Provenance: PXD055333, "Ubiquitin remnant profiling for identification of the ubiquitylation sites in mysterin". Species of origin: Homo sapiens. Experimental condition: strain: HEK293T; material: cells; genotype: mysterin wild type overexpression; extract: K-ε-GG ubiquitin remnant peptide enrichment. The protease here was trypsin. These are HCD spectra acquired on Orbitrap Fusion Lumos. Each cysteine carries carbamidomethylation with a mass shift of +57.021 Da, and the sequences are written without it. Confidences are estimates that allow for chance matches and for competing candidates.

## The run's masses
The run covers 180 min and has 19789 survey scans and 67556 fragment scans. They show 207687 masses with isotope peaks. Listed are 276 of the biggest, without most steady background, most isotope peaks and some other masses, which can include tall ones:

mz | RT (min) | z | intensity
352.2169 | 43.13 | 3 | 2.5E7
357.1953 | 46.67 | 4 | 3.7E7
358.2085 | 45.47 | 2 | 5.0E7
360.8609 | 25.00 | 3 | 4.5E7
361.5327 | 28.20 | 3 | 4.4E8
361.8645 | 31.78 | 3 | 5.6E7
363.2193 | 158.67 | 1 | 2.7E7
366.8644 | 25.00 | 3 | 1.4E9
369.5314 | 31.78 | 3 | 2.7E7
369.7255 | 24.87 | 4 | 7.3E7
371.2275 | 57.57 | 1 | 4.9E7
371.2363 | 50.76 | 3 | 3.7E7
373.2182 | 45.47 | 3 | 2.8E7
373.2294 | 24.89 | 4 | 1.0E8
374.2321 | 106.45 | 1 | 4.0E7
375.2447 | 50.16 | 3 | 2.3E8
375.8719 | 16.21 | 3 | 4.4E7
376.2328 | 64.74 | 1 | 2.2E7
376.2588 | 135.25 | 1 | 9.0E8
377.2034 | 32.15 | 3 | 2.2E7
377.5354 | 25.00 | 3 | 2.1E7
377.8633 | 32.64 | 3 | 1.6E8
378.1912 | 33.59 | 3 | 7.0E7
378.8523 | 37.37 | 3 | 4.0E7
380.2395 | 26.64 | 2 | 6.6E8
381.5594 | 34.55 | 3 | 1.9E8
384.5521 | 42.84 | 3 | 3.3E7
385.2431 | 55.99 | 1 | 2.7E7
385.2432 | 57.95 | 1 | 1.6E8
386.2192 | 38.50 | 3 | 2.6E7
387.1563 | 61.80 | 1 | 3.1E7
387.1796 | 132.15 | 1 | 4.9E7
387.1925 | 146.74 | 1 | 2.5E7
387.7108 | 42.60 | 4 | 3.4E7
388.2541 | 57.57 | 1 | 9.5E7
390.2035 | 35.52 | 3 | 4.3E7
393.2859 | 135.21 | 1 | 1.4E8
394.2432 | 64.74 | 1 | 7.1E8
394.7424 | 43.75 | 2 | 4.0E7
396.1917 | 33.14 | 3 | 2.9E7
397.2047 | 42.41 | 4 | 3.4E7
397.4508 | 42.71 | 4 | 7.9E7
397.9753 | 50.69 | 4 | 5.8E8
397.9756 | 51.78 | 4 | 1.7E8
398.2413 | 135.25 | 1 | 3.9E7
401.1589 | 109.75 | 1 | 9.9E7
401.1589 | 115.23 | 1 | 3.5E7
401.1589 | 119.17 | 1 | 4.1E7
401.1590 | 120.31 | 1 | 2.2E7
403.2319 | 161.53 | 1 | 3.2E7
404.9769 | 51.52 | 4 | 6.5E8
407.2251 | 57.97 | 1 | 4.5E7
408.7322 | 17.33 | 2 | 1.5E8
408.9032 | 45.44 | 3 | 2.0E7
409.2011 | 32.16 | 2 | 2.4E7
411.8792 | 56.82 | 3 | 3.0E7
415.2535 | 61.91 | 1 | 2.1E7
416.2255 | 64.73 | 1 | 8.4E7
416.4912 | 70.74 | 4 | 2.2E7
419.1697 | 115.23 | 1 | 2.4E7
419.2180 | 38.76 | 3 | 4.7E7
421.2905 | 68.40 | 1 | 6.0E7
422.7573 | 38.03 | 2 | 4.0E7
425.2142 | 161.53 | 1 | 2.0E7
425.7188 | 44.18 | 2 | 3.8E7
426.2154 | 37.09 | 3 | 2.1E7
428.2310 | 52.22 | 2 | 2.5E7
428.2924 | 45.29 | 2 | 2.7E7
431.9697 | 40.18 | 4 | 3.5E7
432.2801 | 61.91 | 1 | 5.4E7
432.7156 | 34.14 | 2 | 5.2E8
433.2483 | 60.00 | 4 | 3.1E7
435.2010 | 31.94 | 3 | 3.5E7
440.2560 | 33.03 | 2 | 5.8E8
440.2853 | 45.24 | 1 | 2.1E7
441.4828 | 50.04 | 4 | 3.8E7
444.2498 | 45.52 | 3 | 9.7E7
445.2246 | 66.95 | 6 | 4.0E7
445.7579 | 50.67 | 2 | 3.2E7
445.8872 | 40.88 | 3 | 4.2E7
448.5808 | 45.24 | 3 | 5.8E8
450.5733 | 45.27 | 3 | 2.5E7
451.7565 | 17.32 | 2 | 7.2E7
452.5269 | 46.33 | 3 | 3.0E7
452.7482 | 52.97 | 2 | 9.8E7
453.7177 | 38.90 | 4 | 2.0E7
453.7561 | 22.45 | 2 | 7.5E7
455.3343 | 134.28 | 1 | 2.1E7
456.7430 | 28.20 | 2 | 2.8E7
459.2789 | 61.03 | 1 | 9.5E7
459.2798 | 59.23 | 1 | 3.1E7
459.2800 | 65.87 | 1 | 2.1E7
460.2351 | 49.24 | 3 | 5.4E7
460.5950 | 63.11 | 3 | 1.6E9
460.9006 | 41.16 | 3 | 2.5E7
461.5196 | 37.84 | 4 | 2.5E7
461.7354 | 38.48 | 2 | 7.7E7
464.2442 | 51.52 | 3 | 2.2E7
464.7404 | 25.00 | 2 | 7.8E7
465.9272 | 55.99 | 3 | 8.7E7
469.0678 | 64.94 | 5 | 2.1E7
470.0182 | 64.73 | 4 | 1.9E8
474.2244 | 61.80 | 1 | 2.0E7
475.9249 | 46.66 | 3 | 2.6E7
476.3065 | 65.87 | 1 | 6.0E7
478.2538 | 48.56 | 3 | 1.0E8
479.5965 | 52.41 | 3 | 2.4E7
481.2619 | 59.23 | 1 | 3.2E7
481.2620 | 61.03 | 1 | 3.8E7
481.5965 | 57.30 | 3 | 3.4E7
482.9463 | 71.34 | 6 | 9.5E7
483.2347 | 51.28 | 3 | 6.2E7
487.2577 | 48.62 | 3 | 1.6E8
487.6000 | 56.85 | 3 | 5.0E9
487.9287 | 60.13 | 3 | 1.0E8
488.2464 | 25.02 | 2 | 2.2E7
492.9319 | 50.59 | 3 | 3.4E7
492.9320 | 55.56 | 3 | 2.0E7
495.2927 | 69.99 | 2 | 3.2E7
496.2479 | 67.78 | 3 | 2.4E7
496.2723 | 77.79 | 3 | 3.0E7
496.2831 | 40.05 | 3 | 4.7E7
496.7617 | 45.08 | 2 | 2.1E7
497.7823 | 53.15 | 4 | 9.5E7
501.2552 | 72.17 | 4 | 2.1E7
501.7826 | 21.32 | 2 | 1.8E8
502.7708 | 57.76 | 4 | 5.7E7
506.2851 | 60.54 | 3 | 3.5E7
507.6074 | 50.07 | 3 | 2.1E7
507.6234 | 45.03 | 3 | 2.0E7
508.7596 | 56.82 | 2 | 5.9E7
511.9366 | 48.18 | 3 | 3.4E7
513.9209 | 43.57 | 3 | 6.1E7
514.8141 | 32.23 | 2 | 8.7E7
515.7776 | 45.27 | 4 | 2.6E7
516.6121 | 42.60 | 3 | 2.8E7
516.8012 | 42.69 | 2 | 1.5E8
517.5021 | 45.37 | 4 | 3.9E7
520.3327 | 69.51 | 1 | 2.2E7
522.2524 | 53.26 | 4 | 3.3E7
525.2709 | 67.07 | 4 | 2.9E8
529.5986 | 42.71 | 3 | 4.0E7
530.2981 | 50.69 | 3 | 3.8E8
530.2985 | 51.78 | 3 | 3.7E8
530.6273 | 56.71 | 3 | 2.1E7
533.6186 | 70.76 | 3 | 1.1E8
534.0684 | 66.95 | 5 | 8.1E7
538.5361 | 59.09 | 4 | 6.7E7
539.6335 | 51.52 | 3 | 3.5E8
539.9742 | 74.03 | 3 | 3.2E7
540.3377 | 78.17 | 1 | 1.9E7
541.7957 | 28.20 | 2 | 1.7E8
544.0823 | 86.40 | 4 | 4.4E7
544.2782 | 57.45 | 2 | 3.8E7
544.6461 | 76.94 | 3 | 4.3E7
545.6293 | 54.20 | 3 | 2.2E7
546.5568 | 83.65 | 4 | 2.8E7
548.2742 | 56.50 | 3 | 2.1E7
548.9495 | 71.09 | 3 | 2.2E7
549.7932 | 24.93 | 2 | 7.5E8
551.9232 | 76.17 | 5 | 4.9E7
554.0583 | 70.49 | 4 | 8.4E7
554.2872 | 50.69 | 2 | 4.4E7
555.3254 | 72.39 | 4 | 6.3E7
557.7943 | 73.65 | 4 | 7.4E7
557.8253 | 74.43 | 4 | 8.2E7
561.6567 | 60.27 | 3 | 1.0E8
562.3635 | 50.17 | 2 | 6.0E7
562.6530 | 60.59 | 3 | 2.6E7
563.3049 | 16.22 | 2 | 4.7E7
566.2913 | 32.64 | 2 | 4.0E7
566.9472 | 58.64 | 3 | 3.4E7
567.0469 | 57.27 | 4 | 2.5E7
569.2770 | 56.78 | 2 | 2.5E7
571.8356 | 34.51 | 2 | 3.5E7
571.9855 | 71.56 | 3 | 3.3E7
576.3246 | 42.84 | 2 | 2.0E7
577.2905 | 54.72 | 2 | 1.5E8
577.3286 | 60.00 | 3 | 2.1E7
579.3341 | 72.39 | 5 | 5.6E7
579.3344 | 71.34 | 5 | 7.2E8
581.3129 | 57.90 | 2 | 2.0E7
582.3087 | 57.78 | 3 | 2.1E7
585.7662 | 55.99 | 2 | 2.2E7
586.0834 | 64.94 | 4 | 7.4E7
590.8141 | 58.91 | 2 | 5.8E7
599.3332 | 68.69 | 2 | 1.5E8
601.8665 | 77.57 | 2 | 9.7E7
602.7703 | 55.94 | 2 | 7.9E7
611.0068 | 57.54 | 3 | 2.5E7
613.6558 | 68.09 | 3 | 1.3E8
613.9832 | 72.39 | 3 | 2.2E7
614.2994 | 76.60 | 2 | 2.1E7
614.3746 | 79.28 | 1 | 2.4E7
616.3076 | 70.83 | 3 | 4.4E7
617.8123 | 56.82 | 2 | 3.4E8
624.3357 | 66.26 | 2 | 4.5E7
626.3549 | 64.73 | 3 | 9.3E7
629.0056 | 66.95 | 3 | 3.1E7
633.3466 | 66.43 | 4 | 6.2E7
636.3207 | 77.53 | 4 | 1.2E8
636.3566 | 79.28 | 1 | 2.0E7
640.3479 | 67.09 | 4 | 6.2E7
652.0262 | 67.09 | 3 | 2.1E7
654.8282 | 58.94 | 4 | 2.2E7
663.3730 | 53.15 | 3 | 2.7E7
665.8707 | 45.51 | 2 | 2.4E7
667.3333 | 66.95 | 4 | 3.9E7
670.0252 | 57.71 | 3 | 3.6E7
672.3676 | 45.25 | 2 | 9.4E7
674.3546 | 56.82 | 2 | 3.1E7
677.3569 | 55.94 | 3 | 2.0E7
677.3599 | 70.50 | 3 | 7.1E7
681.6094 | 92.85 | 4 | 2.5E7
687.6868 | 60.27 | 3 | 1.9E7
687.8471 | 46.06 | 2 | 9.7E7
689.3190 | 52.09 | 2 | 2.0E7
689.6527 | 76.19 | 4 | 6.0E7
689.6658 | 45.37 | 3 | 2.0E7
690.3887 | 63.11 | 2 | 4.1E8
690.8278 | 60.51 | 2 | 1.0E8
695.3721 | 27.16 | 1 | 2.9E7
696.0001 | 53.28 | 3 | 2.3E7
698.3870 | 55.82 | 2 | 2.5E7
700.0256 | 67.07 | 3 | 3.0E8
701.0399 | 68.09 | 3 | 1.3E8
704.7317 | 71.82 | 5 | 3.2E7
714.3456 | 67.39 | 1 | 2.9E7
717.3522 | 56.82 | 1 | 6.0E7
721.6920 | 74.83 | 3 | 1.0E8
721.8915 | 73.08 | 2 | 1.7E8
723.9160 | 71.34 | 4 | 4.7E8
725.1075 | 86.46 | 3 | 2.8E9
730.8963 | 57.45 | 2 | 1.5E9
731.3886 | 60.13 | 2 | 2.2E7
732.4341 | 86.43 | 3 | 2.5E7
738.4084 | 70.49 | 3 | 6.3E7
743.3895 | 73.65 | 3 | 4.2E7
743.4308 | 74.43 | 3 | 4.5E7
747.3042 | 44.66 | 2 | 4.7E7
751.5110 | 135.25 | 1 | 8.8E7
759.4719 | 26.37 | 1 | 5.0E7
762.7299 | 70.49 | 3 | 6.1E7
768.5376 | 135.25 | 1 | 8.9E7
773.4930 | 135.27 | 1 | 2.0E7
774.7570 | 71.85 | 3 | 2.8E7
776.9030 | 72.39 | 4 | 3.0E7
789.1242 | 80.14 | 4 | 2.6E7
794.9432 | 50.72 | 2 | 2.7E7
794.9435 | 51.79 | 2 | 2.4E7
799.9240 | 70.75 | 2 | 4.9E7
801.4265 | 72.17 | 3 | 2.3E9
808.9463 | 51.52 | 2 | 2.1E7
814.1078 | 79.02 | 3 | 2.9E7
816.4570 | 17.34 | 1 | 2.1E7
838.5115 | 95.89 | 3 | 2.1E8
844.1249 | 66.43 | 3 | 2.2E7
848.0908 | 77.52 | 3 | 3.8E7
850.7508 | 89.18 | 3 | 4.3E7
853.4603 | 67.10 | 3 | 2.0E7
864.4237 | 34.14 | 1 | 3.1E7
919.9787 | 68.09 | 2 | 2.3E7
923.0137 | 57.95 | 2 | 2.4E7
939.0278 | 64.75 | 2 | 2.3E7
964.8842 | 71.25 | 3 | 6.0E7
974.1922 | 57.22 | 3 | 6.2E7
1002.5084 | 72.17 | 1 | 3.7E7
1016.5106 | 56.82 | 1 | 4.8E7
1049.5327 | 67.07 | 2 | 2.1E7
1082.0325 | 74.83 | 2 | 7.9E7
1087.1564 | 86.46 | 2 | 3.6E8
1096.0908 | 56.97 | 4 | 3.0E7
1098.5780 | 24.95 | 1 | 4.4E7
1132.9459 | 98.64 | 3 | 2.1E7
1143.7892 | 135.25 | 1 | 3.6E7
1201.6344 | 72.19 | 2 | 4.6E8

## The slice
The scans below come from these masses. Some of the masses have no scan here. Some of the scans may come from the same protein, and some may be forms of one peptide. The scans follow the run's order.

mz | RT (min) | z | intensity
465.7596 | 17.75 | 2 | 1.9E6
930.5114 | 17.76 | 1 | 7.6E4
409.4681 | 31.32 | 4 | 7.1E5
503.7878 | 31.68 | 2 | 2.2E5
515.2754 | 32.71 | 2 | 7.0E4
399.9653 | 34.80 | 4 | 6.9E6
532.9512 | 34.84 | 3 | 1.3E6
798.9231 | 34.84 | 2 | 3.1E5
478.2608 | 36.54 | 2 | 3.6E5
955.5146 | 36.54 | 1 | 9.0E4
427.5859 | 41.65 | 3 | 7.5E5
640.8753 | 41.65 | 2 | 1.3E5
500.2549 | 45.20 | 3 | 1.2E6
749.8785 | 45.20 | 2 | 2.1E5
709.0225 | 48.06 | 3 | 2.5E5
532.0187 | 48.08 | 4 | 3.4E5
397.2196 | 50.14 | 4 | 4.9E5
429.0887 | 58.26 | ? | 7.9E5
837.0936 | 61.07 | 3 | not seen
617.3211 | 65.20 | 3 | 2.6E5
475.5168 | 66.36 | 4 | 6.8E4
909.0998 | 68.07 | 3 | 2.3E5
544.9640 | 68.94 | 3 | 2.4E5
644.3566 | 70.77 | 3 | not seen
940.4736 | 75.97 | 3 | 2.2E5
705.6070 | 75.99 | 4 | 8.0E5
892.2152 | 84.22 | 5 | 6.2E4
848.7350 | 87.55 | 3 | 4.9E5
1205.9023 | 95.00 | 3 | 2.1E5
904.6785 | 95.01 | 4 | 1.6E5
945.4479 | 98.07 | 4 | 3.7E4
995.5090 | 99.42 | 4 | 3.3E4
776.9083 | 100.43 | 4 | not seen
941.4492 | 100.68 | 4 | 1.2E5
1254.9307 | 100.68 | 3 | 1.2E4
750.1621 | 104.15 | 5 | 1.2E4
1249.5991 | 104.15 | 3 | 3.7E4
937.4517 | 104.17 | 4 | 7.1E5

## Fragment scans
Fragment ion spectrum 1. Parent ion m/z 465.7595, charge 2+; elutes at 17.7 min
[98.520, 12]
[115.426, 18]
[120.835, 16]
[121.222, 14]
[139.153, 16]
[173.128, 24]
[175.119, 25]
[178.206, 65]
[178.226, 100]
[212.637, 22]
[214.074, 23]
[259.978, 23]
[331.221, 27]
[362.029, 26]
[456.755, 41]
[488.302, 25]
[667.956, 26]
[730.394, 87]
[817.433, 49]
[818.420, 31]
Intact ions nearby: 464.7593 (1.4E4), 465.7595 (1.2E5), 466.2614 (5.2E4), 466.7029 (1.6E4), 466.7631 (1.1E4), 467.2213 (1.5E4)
First choice: LSGGQK[GG]AR
Confidence: highly likely
Other possibilities: -
Fragment annotation: 173.128 -> a(2) | 175.119 -> y(1) | 456.755 -> precursor-H2O 2+ | 488.302 -> y(3) | 730.394 -> y(6) | 817.433 -> y(7)

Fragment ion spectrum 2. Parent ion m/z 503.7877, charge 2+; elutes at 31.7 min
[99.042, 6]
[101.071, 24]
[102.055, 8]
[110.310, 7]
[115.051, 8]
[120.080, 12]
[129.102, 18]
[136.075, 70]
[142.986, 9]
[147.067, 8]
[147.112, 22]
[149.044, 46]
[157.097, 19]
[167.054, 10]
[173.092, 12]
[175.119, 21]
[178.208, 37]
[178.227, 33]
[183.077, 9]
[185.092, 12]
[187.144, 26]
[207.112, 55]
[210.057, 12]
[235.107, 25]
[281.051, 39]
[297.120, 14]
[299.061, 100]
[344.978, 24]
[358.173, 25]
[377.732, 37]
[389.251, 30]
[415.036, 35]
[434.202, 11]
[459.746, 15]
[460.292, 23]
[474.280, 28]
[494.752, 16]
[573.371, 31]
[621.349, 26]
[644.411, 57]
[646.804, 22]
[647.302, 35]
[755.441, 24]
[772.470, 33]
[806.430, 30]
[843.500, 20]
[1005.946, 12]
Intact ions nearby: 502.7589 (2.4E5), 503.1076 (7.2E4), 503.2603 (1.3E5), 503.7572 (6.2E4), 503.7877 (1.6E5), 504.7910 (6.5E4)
First choice: YAQAIK[GG]AK
Confidence: almost certain
Other possibilities: -
Fragment annotation: 101.071 -> immonium Q | 129.102 -> y(1)-H2O | 136.075 -> immonium Y | 147.112 -> y(1) | 207.112 -> a(2) | 235.107 -> b(2) | 434.202 -> b(4) | 460.292 -> y(3) | 573.371 -> y(4) | 644.411 -> y(5) | 755.441 -> y(6)-NH3 | 772.470 -> y(6) | 843.500 -> y(7)

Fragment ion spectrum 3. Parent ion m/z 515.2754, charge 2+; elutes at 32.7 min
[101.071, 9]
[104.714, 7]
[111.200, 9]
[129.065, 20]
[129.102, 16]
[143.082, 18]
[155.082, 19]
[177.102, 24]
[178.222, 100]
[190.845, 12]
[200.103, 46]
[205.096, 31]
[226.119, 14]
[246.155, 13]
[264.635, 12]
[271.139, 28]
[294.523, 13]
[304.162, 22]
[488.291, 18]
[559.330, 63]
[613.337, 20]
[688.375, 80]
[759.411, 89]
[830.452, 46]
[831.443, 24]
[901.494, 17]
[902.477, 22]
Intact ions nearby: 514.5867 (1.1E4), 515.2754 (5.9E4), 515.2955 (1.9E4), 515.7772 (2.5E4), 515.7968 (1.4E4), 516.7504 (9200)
First choice: GAAAAEAK[GG]AR
Confidence: almost certain
Other possibilities: -
Fragment annotation: 101.071 -> a(2) | 129.065 -> b(2) | 143.082 -> int AA | 200.103 -> b(3) | 246.155 -> y(2) | 271.139 -> b(4) | 488.291 -> y(3) | 559.330 -> y(4) | 688.375 -> y(5) | 759.411 -> y(6) | 830.452 -> y(7) | 901.494 -> y(8)

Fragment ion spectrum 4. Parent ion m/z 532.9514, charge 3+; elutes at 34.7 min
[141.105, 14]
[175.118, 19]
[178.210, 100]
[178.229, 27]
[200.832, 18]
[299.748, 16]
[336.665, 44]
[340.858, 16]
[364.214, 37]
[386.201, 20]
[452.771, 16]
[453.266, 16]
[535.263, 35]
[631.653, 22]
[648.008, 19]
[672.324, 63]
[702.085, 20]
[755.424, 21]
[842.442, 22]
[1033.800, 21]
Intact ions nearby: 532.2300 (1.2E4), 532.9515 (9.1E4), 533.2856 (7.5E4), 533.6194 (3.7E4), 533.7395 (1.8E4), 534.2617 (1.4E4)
First choice: RNEK[GG]IAVHCTVR
Confidence: highly likely
Other possibilities: -
Fragment annotation: 175.118 -> y(1) | 336.665 -> y(5) 2+ | 386.201 -> y(6) 2+ | 535.263 -> y(4) | 672.324 -> y(5) | 755.424 -> b(5) | 842.442 -> y(7)

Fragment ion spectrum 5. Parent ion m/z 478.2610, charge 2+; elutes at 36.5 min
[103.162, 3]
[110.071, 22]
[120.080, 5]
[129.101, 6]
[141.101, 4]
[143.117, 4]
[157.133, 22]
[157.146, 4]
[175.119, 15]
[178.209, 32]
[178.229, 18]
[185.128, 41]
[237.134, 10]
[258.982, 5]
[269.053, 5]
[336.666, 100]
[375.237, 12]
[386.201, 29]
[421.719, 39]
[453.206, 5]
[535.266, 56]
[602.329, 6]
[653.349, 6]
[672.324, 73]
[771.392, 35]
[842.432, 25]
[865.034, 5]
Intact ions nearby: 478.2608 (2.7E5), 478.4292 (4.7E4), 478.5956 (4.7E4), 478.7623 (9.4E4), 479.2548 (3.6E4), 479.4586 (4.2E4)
Compared with scan 4, this peptide measures about 641.32 Da lighter. Recurring here: scan 4's y(1), y(4), y(5), y(5) 2+, y(6) 2+ and y(7).
First choice: IAVHCTVR
Confidence: almost certain
Other possibilities: -
Fragment annotation: 110.071 -> immonium H | 157.133 -> a(2) | 175.119 -> y(1) | 185.128 -> b(2) | 237.134 -> int VH | 336.666 -> y(5) 2+ | 375.237 -> y(3) | 386.201 -> y(6) 2+ | 421.719 -> y(7) 2+ | 535.266 -> y(4) | 672.324 -> y(5) | 771.392 -> y(6) | 842.432 -> y(7)

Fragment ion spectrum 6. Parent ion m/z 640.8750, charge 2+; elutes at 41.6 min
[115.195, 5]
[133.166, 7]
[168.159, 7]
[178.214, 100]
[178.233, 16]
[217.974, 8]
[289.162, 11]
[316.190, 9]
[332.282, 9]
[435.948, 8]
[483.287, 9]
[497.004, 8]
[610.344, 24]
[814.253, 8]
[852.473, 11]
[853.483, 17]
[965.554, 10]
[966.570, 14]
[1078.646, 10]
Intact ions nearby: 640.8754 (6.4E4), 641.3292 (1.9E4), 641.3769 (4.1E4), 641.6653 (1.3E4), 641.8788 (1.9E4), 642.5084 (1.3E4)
First choice: TTLLK[GG]HIANR
Confidence: almost certain
Other possibilities: -
Fragment annotation: 289.162 -> y(2) | 316.190 -> b(3) | 483.287 -> y(7) 2+ | 610.344 -> y(5) | 852.473 -> y(6) | 965.554 -> y(7) | 1078.646 -> y(8)

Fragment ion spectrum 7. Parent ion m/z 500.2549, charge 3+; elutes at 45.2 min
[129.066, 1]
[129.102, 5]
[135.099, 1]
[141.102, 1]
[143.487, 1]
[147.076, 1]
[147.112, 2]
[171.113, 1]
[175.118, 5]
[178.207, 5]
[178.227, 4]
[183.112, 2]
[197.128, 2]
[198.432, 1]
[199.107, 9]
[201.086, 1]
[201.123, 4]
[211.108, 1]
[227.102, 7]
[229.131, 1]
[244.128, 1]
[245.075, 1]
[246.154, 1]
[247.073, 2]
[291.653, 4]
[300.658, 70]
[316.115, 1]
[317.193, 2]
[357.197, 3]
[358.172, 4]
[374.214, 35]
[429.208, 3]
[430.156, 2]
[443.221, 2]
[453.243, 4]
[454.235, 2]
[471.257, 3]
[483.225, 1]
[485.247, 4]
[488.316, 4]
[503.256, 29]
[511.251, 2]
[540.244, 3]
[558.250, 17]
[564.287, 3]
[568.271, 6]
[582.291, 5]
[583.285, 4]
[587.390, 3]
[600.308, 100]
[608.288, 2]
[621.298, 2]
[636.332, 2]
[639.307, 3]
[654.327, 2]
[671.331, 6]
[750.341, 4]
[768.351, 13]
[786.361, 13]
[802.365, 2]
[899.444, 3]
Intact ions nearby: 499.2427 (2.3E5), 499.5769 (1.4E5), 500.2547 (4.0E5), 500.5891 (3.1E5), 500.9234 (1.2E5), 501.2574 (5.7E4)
First choice: EVK[GG]DAEIPEGAAR
Confidence: almost certain
Other possibilities: -
Fragment annotation: 129.066 -> int GA | 175.118 -> y(1) | 199.107 -> int PE-CO | 201.086 -> int AE | 201.123 -> a(2) | 211.108 -> b(2)-H2O | 227.102 -> int PE | 229.131 -> y(2)-NH3 | 246.154 -> y(2) | 291.653 -> y(6)-H2O 2+ | 300.658 -> y(6) 2+ | 316.115 -> int DAE | 317.193 -> y(3) | 357.197 -> y(7) 2+ | 358.172 -> int K[GG]D | 374.214 -> y(4) | 429.208 -> int K[GG]DA | 453.243 -> b(3)-H2O | 471.257 -> b(3) | 485.247 -> y(5)-H2O | 503.256 -> y(5) | 558.250 -> int K[GG]DAE | 568.271 -> b(4)-H2O | 583.285 -> y(6)-NH3 | 600.308 -> y(6) | 639.307 -> b(5)-H2O | 768.351 -> b(6)-H2O | 786.361 -> b(6) | 899.444 -> b(7)

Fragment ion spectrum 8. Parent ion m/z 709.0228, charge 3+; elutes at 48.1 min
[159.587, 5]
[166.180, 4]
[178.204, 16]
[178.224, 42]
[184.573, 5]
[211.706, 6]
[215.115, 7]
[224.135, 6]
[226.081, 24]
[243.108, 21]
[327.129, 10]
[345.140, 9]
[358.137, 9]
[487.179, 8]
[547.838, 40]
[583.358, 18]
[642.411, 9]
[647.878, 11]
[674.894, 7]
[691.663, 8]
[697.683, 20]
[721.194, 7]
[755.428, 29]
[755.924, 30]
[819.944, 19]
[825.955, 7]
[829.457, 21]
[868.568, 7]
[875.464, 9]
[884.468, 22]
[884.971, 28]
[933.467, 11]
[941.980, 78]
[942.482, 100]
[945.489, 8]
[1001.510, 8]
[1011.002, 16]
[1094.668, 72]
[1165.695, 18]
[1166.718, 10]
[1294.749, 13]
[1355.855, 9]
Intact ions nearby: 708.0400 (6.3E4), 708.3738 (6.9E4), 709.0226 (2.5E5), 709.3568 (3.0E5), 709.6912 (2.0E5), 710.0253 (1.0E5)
First choice: NQDEESQEAPELLK[GG]RPK
Confidence: highly likely
Other possibilities: NQDEESQEAPELLKRPK[GG] - less likely
Too few site-determining ions to place the modification firmly.
Fragment annotation, taking the likeliest candidate: 215.115 -> a(2) | 226.081 -> b(2)-NH3 | 243.108 -> b(2) | 327.129 -> int ESQ-H2O | 345.140 -> int ESQ | 358.137 -> b(3) | 487.179 -> b(4) | 547.838 -> y(8) 2+ | 583.358 -> y(9) 2+ | 642.411 -> y(4) | 647.878 -> y(10) 2+ | 755.428 -> y(12) 2+ | 755.924 -> y(12) 2+ isotope | 819.944 -> y(13) 2+ | 868.568 -> y(6) | 875.464 -> y(14)-H2O 2+ | 884.468 -> y(14) 2+ | 884.971 -> y(14) 2+ isotope | 933.467 -> y(15)-NH3 2+ | 941.980 -> y(15) 2+ | 942.482 -> y(15) 2+ isotope | 1094.668 -> y(8) | 1165.695 -> y(9) | 1294.749 -> y(10)

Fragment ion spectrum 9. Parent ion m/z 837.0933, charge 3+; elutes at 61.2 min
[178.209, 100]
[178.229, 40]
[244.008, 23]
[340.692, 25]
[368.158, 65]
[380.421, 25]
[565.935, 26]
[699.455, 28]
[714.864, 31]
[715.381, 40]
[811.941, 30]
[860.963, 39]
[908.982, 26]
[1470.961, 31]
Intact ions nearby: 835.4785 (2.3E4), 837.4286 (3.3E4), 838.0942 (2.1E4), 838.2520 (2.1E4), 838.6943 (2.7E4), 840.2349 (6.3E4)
First choice: [Gln->pyro-Glu]-QQQMPPPPPPPPPPPPAGGTGGK[GG]GK
Confidence: about even
Other possibilities: [Gln->pyro-Glu]-QQQMPPPPPPPPPPPPAGGTGGKGK[GG] - less likely
Too few site-determining ions to place the modification firmly.
Fragment annotation, taking the likeliest candidate: 368.158 -> b(3) | 811.941 -> y(17) 2+ | 908.982 -> y(19) 2+

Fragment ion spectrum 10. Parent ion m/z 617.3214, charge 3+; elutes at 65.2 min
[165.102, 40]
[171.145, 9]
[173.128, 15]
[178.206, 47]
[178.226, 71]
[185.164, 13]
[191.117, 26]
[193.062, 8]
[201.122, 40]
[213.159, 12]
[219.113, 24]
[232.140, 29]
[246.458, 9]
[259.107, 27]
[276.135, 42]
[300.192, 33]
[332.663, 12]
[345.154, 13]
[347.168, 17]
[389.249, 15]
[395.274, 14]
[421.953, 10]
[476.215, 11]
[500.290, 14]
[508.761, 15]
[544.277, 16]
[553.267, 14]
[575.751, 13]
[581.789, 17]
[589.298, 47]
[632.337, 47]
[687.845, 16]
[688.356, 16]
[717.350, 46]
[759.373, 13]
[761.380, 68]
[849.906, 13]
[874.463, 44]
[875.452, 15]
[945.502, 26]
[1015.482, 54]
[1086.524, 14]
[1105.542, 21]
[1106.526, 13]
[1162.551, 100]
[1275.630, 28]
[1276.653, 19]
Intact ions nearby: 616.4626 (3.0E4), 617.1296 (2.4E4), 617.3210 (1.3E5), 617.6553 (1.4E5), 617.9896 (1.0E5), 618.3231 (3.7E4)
First choice: FQSIVIGCALEDQK[GG]K
Confidence: highly likely
Other possibilities: FQSIVIGCALEDQKK[GG] - less likely
Too few site-determining ions to place the modification firmly.
Fragment annotation, taking the likeliest candidate: 173.128 -> int SI-CO | 185.164 -> int IV-CO | 201.122 -> int SI | 213.159 -> int IV | 259.107 -> b(2)-NH3 | 276.135 -> b(2) | 300.192 -> int SIV | 345.154 -> b(3)-H2O | 389.249 -> y(2) | 500.290 -> y(3)-NH3 | 553.267 -> y(8) 2+ | 581.789 -> y(9) 2+ | 632.337 -> y(4) | 687.845 -> y(11) 2+ | 761.380 -> y(5) | 874.463 -> y(6) | 945.502 -> y(7) | 1105.542 -> y(8) | 1162.551 -> y(9) | 1275.630 -> y(10)

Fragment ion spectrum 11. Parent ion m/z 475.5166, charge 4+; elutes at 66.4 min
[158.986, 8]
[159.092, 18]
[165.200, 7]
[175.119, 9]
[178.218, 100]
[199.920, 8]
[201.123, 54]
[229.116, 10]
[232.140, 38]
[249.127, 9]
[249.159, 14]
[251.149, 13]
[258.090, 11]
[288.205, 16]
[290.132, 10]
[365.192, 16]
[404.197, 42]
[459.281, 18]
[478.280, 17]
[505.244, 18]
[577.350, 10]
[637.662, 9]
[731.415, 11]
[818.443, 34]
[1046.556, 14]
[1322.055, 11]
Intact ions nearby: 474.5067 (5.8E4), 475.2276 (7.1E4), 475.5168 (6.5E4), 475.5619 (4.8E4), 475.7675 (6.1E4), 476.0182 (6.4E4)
First choice: LHNLVYLDLSSNK[GG]IR
Confidence: highly likely
Other possibilities: LHNLVYLDLSSNK[GG]LR - less likely
The I/L forms fit the peaks equally well.
Fragment annotation, taking the likeliest candidate: 175.119 -> y(1) | 251.149 -> b(2) | 288.205 -> y(2) | 365.192 -> b(3) | 478.280 -> b(4) | 577.350 -> b(5) | 731.415 -> y(5) | 818.443 -> y(6) | 1046.556 -> y(8)

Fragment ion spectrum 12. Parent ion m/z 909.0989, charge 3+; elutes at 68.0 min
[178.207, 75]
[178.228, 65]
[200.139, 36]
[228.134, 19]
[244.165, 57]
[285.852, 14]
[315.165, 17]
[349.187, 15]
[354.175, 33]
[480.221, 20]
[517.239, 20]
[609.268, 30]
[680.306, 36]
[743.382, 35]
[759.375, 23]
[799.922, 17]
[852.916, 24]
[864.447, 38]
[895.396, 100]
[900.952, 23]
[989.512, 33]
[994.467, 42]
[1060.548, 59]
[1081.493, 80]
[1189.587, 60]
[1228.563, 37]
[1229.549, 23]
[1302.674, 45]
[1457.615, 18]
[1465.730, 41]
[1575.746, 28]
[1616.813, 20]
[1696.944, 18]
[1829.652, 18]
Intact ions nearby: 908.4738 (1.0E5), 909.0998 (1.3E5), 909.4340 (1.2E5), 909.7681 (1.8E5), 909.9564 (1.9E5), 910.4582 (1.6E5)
First choice: QVASLK[GG]AANAAENDFSVSQAEMSSR
Confidence: highly likely
Other possibilities: -
Fragment annotation: 200.139 -> a(2) | 228.134 -> b(2) | 315.165 -> int VSQ | 349.187 -> y(3) | 480.221 -> y(4) | 609.268 -> y(5) | 680.306 -> y(6) | 895.396 -> y(8) | 994.467 -> y(9) | 1081.493 -> y(10) | 1228.563 -> y(11) | 1457.615 -> y(13)

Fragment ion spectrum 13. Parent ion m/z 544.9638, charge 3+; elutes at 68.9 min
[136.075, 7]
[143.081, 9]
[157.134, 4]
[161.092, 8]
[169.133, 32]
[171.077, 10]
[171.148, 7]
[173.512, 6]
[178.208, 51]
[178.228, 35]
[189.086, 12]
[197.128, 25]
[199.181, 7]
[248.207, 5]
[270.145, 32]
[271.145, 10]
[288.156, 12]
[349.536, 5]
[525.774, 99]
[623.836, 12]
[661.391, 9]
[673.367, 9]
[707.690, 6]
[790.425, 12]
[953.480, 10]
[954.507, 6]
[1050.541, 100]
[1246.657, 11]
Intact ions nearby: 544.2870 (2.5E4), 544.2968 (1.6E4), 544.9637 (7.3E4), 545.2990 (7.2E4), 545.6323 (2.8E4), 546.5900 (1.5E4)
First choice: STVVPVPYEK[GG]MLR
Confidence: almost certain
Other possibilities: -
Fragment annotation: 136.075 -> immonium Y | 161.092 -> a(2) | 169.133 -> int VP-CO | 171.077 -> b(2)-H2O | 189.086 -> b(2) | 197.128 -> int VP | 270.145 -> b(3)-H2O | 288.156 -> b(3) | 525.774 -> y(7) 2+ | 623.836 -> y(9) 2+ | 673.367 -> y(10) 2+ | 790.425 -> y(5) | 953.480 -> y(6) | 1050.541 -> y(7) | 1246.657 -> y(9)

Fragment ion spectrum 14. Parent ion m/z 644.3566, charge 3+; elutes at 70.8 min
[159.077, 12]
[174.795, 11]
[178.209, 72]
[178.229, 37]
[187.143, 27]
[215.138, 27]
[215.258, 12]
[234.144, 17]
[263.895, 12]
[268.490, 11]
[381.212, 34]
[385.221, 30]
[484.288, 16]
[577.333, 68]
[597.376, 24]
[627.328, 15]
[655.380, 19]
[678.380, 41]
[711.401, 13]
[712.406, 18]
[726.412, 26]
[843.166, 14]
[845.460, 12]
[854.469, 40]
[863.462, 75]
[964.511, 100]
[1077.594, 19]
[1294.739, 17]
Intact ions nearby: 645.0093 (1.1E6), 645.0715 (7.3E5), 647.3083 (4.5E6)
First choice: AAK[GG]VLEQLTGQTPVFSK
Confidence: almost certain
Other possibilities: -
Fragment annotation: 159.077 -> int TG | 187.143 -> int LT-CO | 215.138 -> int LT | 234.144 -> y(2) | 381.212 -> y(3) | 385.221 -> b(3) | 484.288 -> b(4) | 577.333 -> y(5) | 597.376 -> b(5) | 678.380 -> y(6) | 726.412 -> b(6) | 854.469 -> b(7) | 863.462 -> y(8) | 964.511 -> y(9) | 1077.594 -> y(10)

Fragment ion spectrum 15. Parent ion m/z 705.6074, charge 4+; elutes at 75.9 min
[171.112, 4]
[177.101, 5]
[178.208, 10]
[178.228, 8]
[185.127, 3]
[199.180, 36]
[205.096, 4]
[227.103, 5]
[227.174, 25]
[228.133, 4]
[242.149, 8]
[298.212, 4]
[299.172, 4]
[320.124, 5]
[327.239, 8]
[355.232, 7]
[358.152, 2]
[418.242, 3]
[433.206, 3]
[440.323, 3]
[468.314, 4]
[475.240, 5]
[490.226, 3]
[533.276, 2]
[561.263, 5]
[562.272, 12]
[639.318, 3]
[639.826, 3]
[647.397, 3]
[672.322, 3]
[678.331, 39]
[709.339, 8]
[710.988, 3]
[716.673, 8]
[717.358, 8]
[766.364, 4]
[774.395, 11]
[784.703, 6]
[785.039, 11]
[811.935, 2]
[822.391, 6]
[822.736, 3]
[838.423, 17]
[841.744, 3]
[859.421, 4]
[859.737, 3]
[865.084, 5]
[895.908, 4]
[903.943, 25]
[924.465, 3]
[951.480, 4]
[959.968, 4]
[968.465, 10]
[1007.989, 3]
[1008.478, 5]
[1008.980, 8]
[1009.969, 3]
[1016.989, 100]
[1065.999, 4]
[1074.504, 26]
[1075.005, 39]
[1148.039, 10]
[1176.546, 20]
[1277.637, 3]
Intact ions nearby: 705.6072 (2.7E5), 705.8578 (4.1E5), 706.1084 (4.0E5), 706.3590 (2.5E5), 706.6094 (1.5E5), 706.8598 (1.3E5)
First choice: ILAGLGFDPEMQNRPTQK[GG]FSGGWR
Confidence: almost certain
Other possibilities: -
Fragment annotation: 171.112 -> int GL | 177.101 -> int GF-CO | 185.127 -> int LA | 199.180 -> a(2) | 205.096 -> int GF | 227.103 -> int PE | 227.174 -> b(2) | 228.133 -> int GLG | 242.149 -> int LAG | 298.212 -> b(3) | 299.172 -> int AGLG | 320.124 -> int GFD | 327.239 -> a(4) | 355.232 -> b(4) | 433.206 -> int LGFD | 440.323 -> a(5) | 468.314 -> b(5) | 475.240 -> y(4) | 562.272 -> y(5) | 639.318 -> y(10) 2+ | 639.826 -> y(10) 2+ isotope | 678.331 -> y(16) 3+ | 709.339 -> y(6) | 716.673 -> y(17) 3+ | 774.395 -> y(12) 2+ | 784.703 -> y(19) 3+ | 785.039 -> y(19) 3+ isotope | 822.391 -> y(20) 3+ | 838.423 -> y(13) 2+ | 865.084 -> y(22) 3+ | 903.943 -> y(14) 2+ | 951.480 -> y(7) | 968.465 -> y(15) 2+ | 1007.989 -> y(16)-H2O 2+ | 1008.478 -> y(16)-NH3 2+ | 1008.980 -> y(16)-NH3 2+ isotope | 1016.989 -> y(16) 2+ | 1065.999 -> y(17)-NH3 2+ | 1074.504 -> y(17) 2+ | 1075.005 -> y(17) 2+ isotope | 1148.039 -> y(18) 2+ | 1176.546 -> y(19) 2+ | 1277.637 -> y(10)

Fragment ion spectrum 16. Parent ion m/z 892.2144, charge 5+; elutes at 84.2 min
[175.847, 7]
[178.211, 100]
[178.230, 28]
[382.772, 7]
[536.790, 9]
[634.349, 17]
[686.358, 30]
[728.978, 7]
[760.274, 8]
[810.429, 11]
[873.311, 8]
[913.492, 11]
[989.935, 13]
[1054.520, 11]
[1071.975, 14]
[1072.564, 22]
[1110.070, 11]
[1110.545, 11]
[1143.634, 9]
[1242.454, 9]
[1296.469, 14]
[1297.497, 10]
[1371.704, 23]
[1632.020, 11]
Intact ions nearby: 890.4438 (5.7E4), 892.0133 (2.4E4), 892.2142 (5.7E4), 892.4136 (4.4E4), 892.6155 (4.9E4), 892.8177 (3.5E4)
First choice: AFDEDEDDPYVPMRPGVATPLVSSSDYMPMAPQNVSASK[GG]K as its M+1 isotope
Confidence: about even
Other possibilities: -
Fragment annotation: 536.790 -> y(9) 2+ | 634.349 -> y(5) | 686.358 -> y(12) 2+ | 1072.564 -> y(9) | 1143.634 -> y(10) | 1296.469 -> b(11) | 1371.704 -> y(12)

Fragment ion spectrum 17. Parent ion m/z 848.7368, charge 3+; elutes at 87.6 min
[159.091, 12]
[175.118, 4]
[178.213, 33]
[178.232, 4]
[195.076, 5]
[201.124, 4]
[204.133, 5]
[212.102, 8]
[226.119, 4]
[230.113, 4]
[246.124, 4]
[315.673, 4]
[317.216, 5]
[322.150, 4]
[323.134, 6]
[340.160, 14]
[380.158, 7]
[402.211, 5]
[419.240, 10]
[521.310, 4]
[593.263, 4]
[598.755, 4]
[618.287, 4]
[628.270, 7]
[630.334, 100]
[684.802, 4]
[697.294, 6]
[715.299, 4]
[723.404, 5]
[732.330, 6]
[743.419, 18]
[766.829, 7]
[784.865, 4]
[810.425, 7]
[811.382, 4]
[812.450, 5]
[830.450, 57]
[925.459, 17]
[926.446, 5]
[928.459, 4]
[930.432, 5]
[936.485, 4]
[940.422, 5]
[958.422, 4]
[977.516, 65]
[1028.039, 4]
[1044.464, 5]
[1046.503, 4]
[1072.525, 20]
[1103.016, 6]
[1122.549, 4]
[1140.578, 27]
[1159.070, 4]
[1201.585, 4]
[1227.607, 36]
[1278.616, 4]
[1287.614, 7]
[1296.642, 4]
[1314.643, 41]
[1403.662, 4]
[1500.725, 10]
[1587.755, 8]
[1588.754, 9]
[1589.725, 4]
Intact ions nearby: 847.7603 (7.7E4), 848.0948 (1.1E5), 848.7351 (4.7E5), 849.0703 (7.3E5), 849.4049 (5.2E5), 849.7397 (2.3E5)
First choice: NPQGGSSSK[GG]SWSSYFSLPNPFR
Confidence: almost certain
Other possibilities: -
Fragment annotation: 159.091 -> immonium W | 175.118 -> y(1) | 195.076 -> b(2)-NH3 | 201.124 -> int SL | 212.102 -> b(2) | 226.119 -> int PQ | 315.673 -> y(5) 2+ | 322.150 -> b(3)-H2O | 323.134 -> b(3)-NH3 | 340.160 -> b(3) | 380.158 -> b(4)-NH3 | 402.211 -> y(3)-NH3 | 419.240 -> y(3) | 628.270 -> b(7) | 630.334 -> y(5) | 697.294 -> b(8)-H2O | 715.299 -> b(8) | 743.419 -> y(6) | 830.450 -> y(7) | 977.516 -> y(8) | 1044.464 -> b(10) | 1103.016 -> y(19) 2+ | 1140.578 -> y(9) | 1227.607 -> y(10) | 1296.642 -> y(11)-H2O | 1314.643 -> y(11) | 1500.725 -> y(12) | 1587.755 -> y(13) | 1588.754 -> y(13) isotope

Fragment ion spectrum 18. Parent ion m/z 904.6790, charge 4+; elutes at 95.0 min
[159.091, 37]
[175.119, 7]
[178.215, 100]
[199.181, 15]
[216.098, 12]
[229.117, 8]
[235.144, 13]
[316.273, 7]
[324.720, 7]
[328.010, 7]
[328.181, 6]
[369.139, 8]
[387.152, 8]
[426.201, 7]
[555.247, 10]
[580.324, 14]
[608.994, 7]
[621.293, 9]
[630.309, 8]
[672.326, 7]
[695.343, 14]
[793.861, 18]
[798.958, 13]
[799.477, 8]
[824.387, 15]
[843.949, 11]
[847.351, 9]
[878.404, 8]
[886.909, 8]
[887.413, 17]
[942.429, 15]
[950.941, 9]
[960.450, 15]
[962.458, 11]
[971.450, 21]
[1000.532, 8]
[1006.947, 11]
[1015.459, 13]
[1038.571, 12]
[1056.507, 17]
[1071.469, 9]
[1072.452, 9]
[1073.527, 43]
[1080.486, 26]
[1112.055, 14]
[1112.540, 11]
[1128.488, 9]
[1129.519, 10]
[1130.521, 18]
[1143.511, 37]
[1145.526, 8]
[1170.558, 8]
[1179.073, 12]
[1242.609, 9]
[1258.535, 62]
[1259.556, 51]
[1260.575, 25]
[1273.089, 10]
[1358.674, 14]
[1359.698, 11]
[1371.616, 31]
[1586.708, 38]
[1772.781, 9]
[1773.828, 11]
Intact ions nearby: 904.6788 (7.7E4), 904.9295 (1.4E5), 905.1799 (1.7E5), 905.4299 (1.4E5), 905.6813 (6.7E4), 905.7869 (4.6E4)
First choice: LITETNCQLWVVEEQSVSQIDGDFEDYK[GG]R
Confidence: almost certain
Other possibilities: -
Fragment annotation: 159.091 -> immonium W | 175.119 -> y(1) | 199.181 -> a(2) | 216.098 -> int TN | 229.117 -> int VE | 369.139 -> int EEQ-H2O | 387.152 -> int EEQ | 580.324 -> y(3) | 695.343 -> y(4) | 793.861 -> y(12) 2+ | 824.387 -> y(5) | 878.404 -> y(14)-NH3 2+ | 886.909 -> y(14) 2+ | 942.429 -> b(8)-H2O | 950.941 -> y(15) 2+ | 960.450 -> b(8) | 971.450 -> y(6) | 1006.947 -> y(16)-NH3 2+ | 1015.459 -> y(16) 2+ | 1056.507 -> b(9)-NH3 | 1071.469 -> y(17)-NH3 2+ | 1073.527 -> b(9) | 1129.519 -> y(18) 2+ | 1130.521 -> y(27) 3+ | 1143.511 -> y(8) | 1170.558 -> y(19)-NH3 2+ | 1258.535 -> y(9) | 1358.674 -> b(11) | 1371.616 -> y(10) | 1586.708 -> y(12) | 1772.781 -> y(14)

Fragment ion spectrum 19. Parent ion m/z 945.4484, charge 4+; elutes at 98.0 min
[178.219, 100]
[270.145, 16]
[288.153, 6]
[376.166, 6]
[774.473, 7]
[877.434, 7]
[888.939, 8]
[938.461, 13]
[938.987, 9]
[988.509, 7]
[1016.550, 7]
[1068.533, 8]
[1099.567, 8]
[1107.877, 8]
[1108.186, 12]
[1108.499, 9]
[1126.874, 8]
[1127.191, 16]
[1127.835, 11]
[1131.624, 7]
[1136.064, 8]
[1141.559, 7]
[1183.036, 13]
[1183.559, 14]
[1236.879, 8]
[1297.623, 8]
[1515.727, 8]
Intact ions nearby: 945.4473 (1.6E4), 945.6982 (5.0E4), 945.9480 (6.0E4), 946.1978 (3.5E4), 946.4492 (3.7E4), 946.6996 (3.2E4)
First choice: STVIGPGELWM[Oxidation]QVDDCVVAQNM[Oxidation]HELFLEK[GG]MR
Confidence: less likely
Other possibilities: STVIGPGELWM[Oxidation]QVDDCVVAQNMHELFLEK[GG]M[Oxidation]R - less likely
Too few site-determining ions to place the modification firmly.
Fragment annotation, taking the likeliest candidate: 270.145 -> b(3)-H2O | 288.153 -> b(3) | 888.939 -> y(13) 2+ | 938.461 -> y(14) 2+ | 1183.036 -> y(18) 2+ | 1297.623 -> b(12)-H2O

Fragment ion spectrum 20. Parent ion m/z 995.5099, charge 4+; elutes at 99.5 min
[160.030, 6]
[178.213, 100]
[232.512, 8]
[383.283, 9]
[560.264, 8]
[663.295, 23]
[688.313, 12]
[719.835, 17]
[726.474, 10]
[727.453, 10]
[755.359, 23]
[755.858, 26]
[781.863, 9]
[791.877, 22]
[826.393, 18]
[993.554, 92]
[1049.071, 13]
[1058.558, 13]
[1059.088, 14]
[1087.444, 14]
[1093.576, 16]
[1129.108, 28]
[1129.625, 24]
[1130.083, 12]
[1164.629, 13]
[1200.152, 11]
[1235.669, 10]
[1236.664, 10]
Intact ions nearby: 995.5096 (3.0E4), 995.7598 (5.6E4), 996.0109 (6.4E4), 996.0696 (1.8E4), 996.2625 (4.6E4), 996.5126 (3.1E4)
First choice: CGTLGAQPDGEPAALAAAAAAEPPFYKDVWQVIVK[GG]PR
Confidence: about even
Other possibilities: CGTLGAQPDGEPAALAAAAAAEPPFYK[GG]DVWQVIVKPR - less likely
Too few site-determining ions to place the modification firmly.
Fragment annotation, taking the likeliest candidate: 688.313 -> b(7) | 726.474 -> y(5) | 993.554 -> y(15) 2+ | 1049.071 -> y(16)-H2O 2+ | 1093.576 -> y(17) 2+ | 1129.108 -> y(18) 2+ | 1164.629 -> y(19) 2+ | 1200.152 -> y(20) 2+ | 1235.669 -> y(21) 2+

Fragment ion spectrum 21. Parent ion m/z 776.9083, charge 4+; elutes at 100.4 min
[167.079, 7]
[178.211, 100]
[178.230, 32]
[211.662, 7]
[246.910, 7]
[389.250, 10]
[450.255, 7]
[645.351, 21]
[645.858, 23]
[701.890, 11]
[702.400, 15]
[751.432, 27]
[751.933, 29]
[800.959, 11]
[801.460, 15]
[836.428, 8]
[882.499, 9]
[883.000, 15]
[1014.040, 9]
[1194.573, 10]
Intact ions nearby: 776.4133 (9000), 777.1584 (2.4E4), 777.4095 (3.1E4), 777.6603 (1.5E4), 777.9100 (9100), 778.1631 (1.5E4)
First choice: YDPSIGIYGLDFYVVLGRPGFSIADK[GG]K
Confidence: more likely than not
Other possibilities: YDPSIGIYGLDFYVVLGRPGFSIADKK[GG] - less likely
Too few site-determining ions to place the modification firmly.
Fragment annotation, taking the likeliest candidate: 389.250 -> y(2) | 645.351 -> y(11) 2+ | 645.858 -> y(11) 2+ isotope | 701.890 -> y(12) 2+ | 751.432 -> y(13) 2+ | 751.933 -> y(13) 2+ isotope | 800.959 -> y(14) 2+ | 801.460 -> y(14) 2+ isotope | 882.499 -> y(15) 2+ | 883.000 -> y(15) 2+ isotope | 1194.573 -> b(11)

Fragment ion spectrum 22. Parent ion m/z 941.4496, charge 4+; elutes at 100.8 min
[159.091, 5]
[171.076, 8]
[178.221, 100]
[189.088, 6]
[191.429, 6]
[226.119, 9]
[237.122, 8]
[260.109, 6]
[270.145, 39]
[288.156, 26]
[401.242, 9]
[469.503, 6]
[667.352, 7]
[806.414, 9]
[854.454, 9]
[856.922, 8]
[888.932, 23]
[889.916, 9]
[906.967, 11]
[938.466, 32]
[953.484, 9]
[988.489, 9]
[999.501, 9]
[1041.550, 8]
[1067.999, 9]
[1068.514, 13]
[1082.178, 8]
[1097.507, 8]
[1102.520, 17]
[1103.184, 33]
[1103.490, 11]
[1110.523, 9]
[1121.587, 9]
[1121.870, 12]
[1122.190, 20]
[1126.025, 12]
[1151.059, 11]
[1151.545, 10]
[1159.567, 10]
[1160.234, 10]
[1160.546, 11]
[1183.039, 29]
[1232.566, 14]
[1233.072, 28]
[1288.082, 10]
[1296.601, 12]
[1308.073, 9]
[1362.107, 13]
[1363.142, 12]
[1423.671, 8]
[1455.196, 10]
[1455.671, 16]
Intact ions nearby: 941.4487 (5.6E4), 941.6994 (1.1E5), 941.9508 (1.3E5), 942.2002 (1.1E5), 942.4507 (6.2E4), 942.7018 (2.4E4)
First choice: STVIGPGELWMQVDDCVVAQNMHELFLEK[GG]M[Oxidation]R
Confidence: highly likely
Other possibilities: -
Fragment annotation: 159.091 -> immonium W | 171.076 -> b(2)-H2O | 189.088 -> b(2) | 270.145 -> b(3)-H2O | 288.156 -> b(3) | 401.242 -> b(4) | 806.414 -> y(5) | 854.454 -> b(9) | 888.932 -> y(13) 2+ | 938.466 -> y(14) 2+ | 953.484 -> y(6) | 1067.999 -> y(16) 2+ | 1102.520 -> y(26) 3+ | 1183.039 -> y(18) 2+ | 1232.566 -> y(19) 2+ | 1233.072 -> y(19) 2+ isotope | 1288.082 -> y(20)-NH3 2+ | 1296.601 -> y(20) 2+ | 1362.107 -> y(21) 2+

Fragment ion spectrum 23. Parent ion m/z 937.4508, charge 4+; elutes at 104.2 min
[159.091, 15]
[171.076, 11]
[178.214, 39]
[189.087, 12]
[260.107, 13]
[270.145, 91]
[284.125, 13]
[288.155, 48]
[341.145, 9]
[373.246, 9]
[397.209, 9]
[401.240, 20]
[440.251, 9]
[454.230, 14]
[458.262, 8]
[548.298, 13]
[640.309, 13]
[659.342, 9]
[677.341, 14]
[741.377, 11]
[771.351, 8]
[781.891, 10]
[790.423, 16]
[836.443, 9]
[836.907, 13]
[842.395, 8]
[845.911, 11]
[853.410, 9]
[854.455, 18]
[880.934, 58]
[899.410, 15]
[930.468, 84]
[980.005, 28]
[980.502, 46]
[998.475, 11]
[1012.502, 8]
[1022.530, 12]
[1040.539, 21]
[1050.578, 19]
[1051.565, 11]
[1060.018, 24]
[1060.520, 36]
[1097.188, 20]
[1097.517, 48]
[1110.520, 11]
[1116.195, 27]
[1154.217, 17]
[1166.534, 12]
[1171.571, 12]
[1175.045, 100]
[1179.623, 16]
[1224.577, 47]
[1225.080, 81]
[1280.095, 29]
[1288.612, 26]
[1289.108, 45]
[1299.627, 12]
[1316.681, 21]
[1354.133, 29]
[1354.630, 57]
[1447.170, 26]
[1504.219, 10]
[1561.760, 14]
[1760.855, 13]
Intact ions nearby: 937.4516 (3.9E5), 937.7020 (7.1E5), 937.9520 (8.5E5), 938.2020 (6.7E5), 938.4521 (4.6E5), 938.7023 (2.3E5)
Relative to scan 22, this peptide measures about 16.00 Da lighter. The peaks in common include that scan's b(2), b(3), b(4) and b(9). Shifted by that mass, divided by the ion's charge: scan 22's y(5) to 790.423, y(13) 2+ to 880.934, y(14) 2+ to 930.468, y(16) 2+ to 1060.018, y(18) 2+ to 1175.045.
First choice: STVIGPGELWMQVDDCVVAQNMHELFLEK[GG]MR
Confidence: almost certain
Other possibilities: -
Fragment annotation: 159.091 -> immonium W | 171.076 -> b(2)-H2O | 189.087 -> b(2) | 260.107 -> int MQ | 270.145 -> b(3)-H2O | 284.125 -> int PGE | 288.155 -> b(3) | 341.145 -> int GPGE | 373.246 -> a(4) | 397.209 -> int PGEL | 401.240 -> b(4) | 440.251 -> b(5)-H2O | 458.262 -> b(5) | 548.298 -> y(3) | 677.341 -> y(4) | 741.377 -> b(8) | 790.423 -> y(5) | 836.443 -> b(9)-H2O | 836.907 -> y(12)-NH3 2+ | 854.455 -> b(9) | 880.934 -> y(13) 2+ | 930.468 -> y(14) 2+ | 980.005 -> y(15) 2+ | 980.502 -> y(15) 2+ isotope | 1022.530 -> b(10)-H2O | 1040.539 -> b(10) | 1050.578 -> y(7) | 1060.018 -> y(16) 2+ | 1060.520 -> y(16) 2+ isotope | 1097.188 -> y(26) 3+ | 1097.517 -> y(26) 3+ isotope | 1116.195 -> y(27) 3+ | 1166.534 -> y(18)-NH3 2+ | 1171.571 -> b(11) | 1175.045 -> y(18) 2+ | 1179.623 -> y(8) | 1224.577 -> y(19) 2+ | 1225.080 -> y(19) 2+ isotope | 1280.095 -> y(20)-NH3 2+ | 1288.612 -> y(20) 2+ | 1289.108 -> y(20) 2+ isotope | 1299.627 -> b(12) | 1316.681 -> y(9) | 1354.133 -> y(21) 2+ | 1354.630 -> y(21) 2+ isotope | 1447.170 -> y(22) 2+ | 1561.760 -> y(11) | 1760.855 -> y(13)

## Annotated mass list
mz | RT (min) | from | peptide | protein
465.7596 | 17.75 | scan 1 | LSGGQK[GG]AR | ABCF1 (or a close relative)
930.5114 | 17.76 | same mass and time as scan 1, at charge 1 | LSGGQK[GG]AR | ABCF1 (or a close relative)
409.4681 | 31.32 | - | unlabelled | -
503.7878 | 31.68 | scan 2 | YAQAIK[GG]AK | GTF2I
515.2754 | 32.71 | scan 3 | GAAAAEAK[GG]AR | ABCF1
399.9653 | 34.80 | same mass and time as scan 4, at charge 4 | RNEK[GG]IAVHCTVR | RPL11
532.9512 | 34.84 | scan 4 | RNEK[GG]IAVHCTVR | RPL11
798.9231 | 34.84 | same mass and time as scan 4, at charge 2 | RNEK[GG]IAVHCTVR | RPL11
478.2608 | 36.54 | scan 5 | IAVHCTVR | RPL11
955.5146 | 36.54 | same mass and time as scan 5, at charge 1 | IAVHCTVR | RPL11
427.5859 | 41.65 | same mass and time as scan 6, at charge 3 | TTLLK[GG]HIANR | ABCF1
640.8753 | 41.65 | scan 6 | TTLLK[GG]HIANR | ABCF1
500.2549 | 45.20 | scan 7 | EVK[GG]DAEIPEGAAR | IRS4
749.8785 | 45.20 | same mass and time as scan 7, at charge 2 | EVK[GG]DAEIPEGAAR | IRS4
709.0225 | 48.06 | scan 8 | NQDEESQEAPELLK[GG]RPK (site uncertain) | ABCF1
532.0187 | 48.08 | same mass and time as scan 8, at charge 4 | NQDEESQEAPELLK[GG]RPK (site uncertain) | ABCF1
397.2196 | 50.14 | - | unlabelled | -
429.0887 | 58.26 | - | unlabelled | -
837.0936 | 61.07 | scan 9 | [Gln->pyro-Glu]-QQQMPPPPPPPPPPPPAGGTGGK[GG]GK (only a guess) | IRS4, if the peptide is right
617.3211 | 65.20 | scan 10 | FQSIVIGCALEDQK[GG]K (site uncertain) | BAG2
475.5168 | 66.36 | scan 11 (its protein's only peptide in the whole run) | LHNLVYLDLSSNK[GG]IR | CNOT6 (or a close relative) (rests on one peptide)
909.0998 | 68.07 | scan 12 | QVASLK[GG]AANAAENDFSVSQAEMSSR | ABCF1
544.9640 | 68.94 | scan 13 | STVVPVPYEK[GG]MLR | GTF2I
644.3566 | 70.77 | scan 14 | AAK[GG]VLEQLTGQTPVFSK | RPL11
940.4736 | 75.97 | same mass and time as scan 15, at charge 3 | ILAGLGFDPEMQNRPTQK[GG]FSGGWR | ABCF1
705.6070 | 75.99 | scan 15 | ILAGLGFDPEMQNRPTQK[GG]FSGGWR | ABCF1
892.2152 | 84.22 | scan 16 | AFDEDEDDPYVPMRPGVATPLVSSSDYMPMAPQNVSASK[GG]K as its M+1 isotope (uncertain) | IRS4, if the peptide is right
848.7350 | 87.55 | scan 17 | NPQGGSSSK[GG]SWSSYFSLPNPFR | IRS4
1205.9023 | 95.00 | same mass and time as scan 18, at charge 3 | LITETNCQLWVVEEQSVSQIDGDFEDYK[GG]R | ABCF1
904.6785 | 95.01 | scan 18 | LITETNCQLWVVEEQSVSQIDGDFEDYK[GG]R | ABCF1
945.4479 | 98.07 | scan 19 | STVIGPGELWM[Oxidation]QVDDCVVAQNM[Oxidation]HELFLEK[GG]MR (only a guess) | IRS4, if the peptide is right
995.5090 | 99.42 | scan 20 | CGTLGAQPDGEPAALAAAAAAEPPFYKDVWQVIVK[GG]PR (only a guess) | IRS4, if the peptide is right
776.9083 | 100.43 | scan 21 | YDPSIGIYGLDFYVVLGRPGFSIADK[GG]K (site uncertain) | RPL11
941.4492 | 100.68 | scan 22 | STVIGPGELWMQVDDCVVAQNMHELFLEK[GG]M[Oxidation]R | IRS4
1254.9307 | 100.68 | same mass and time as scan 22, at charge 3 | STVIGPGELWMQVDDCVVAQNMHELFLEK[GG]M[Oxidation]R | IRS4
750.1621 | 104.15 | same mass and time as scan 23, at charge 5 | STVIGPGELWMQVDDCVVAQNMHELFLEK[GG]MR | IRS4
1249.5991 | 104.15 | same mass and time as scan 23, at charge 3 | STVIGPGELWMQVDDCVVAQNMHELFLEK[GG]MR | IRS4
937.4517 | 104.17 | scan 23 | STVIGPGELWMQVDDCVVAQNMHELFLEK[GG]MR | IRS4

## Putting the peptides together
- Scans 1, 3, 6, 8, 12, 15 and 18: 7 peptides of ATP-binding cassette sub-family F member 1 (ABCF1, Q8NE71). These scans cover residues 270-294, 343-352, 423-432, 434-457, 590-606, 743-750 and 801-829 of its 845 residues. 1 of the peptides could also come from a close relative.
- Scans 2 and 13: 2 peptides of General transcription factor II-I (GTF2I, P78347). These scans cover residues 131-143 and 373-380 of its 998 residues.
- Scans 4, 5, 14 and 21: 4 peptides of Large ribosomal subunit protein uL5 (RPL11, P62913). These scans cover residues 36-52, 64-75 and 119-145 of its 178 residues.
- Scans 7, 17, 22 and 23: 3 peptides of Insulin receptor substrate 4 (IRS4, O14654). These scans cover residues 299-329, 672-684 and 795-816 of its 1257 residues. Scans 9, 16, 19 and 20 may belong here too.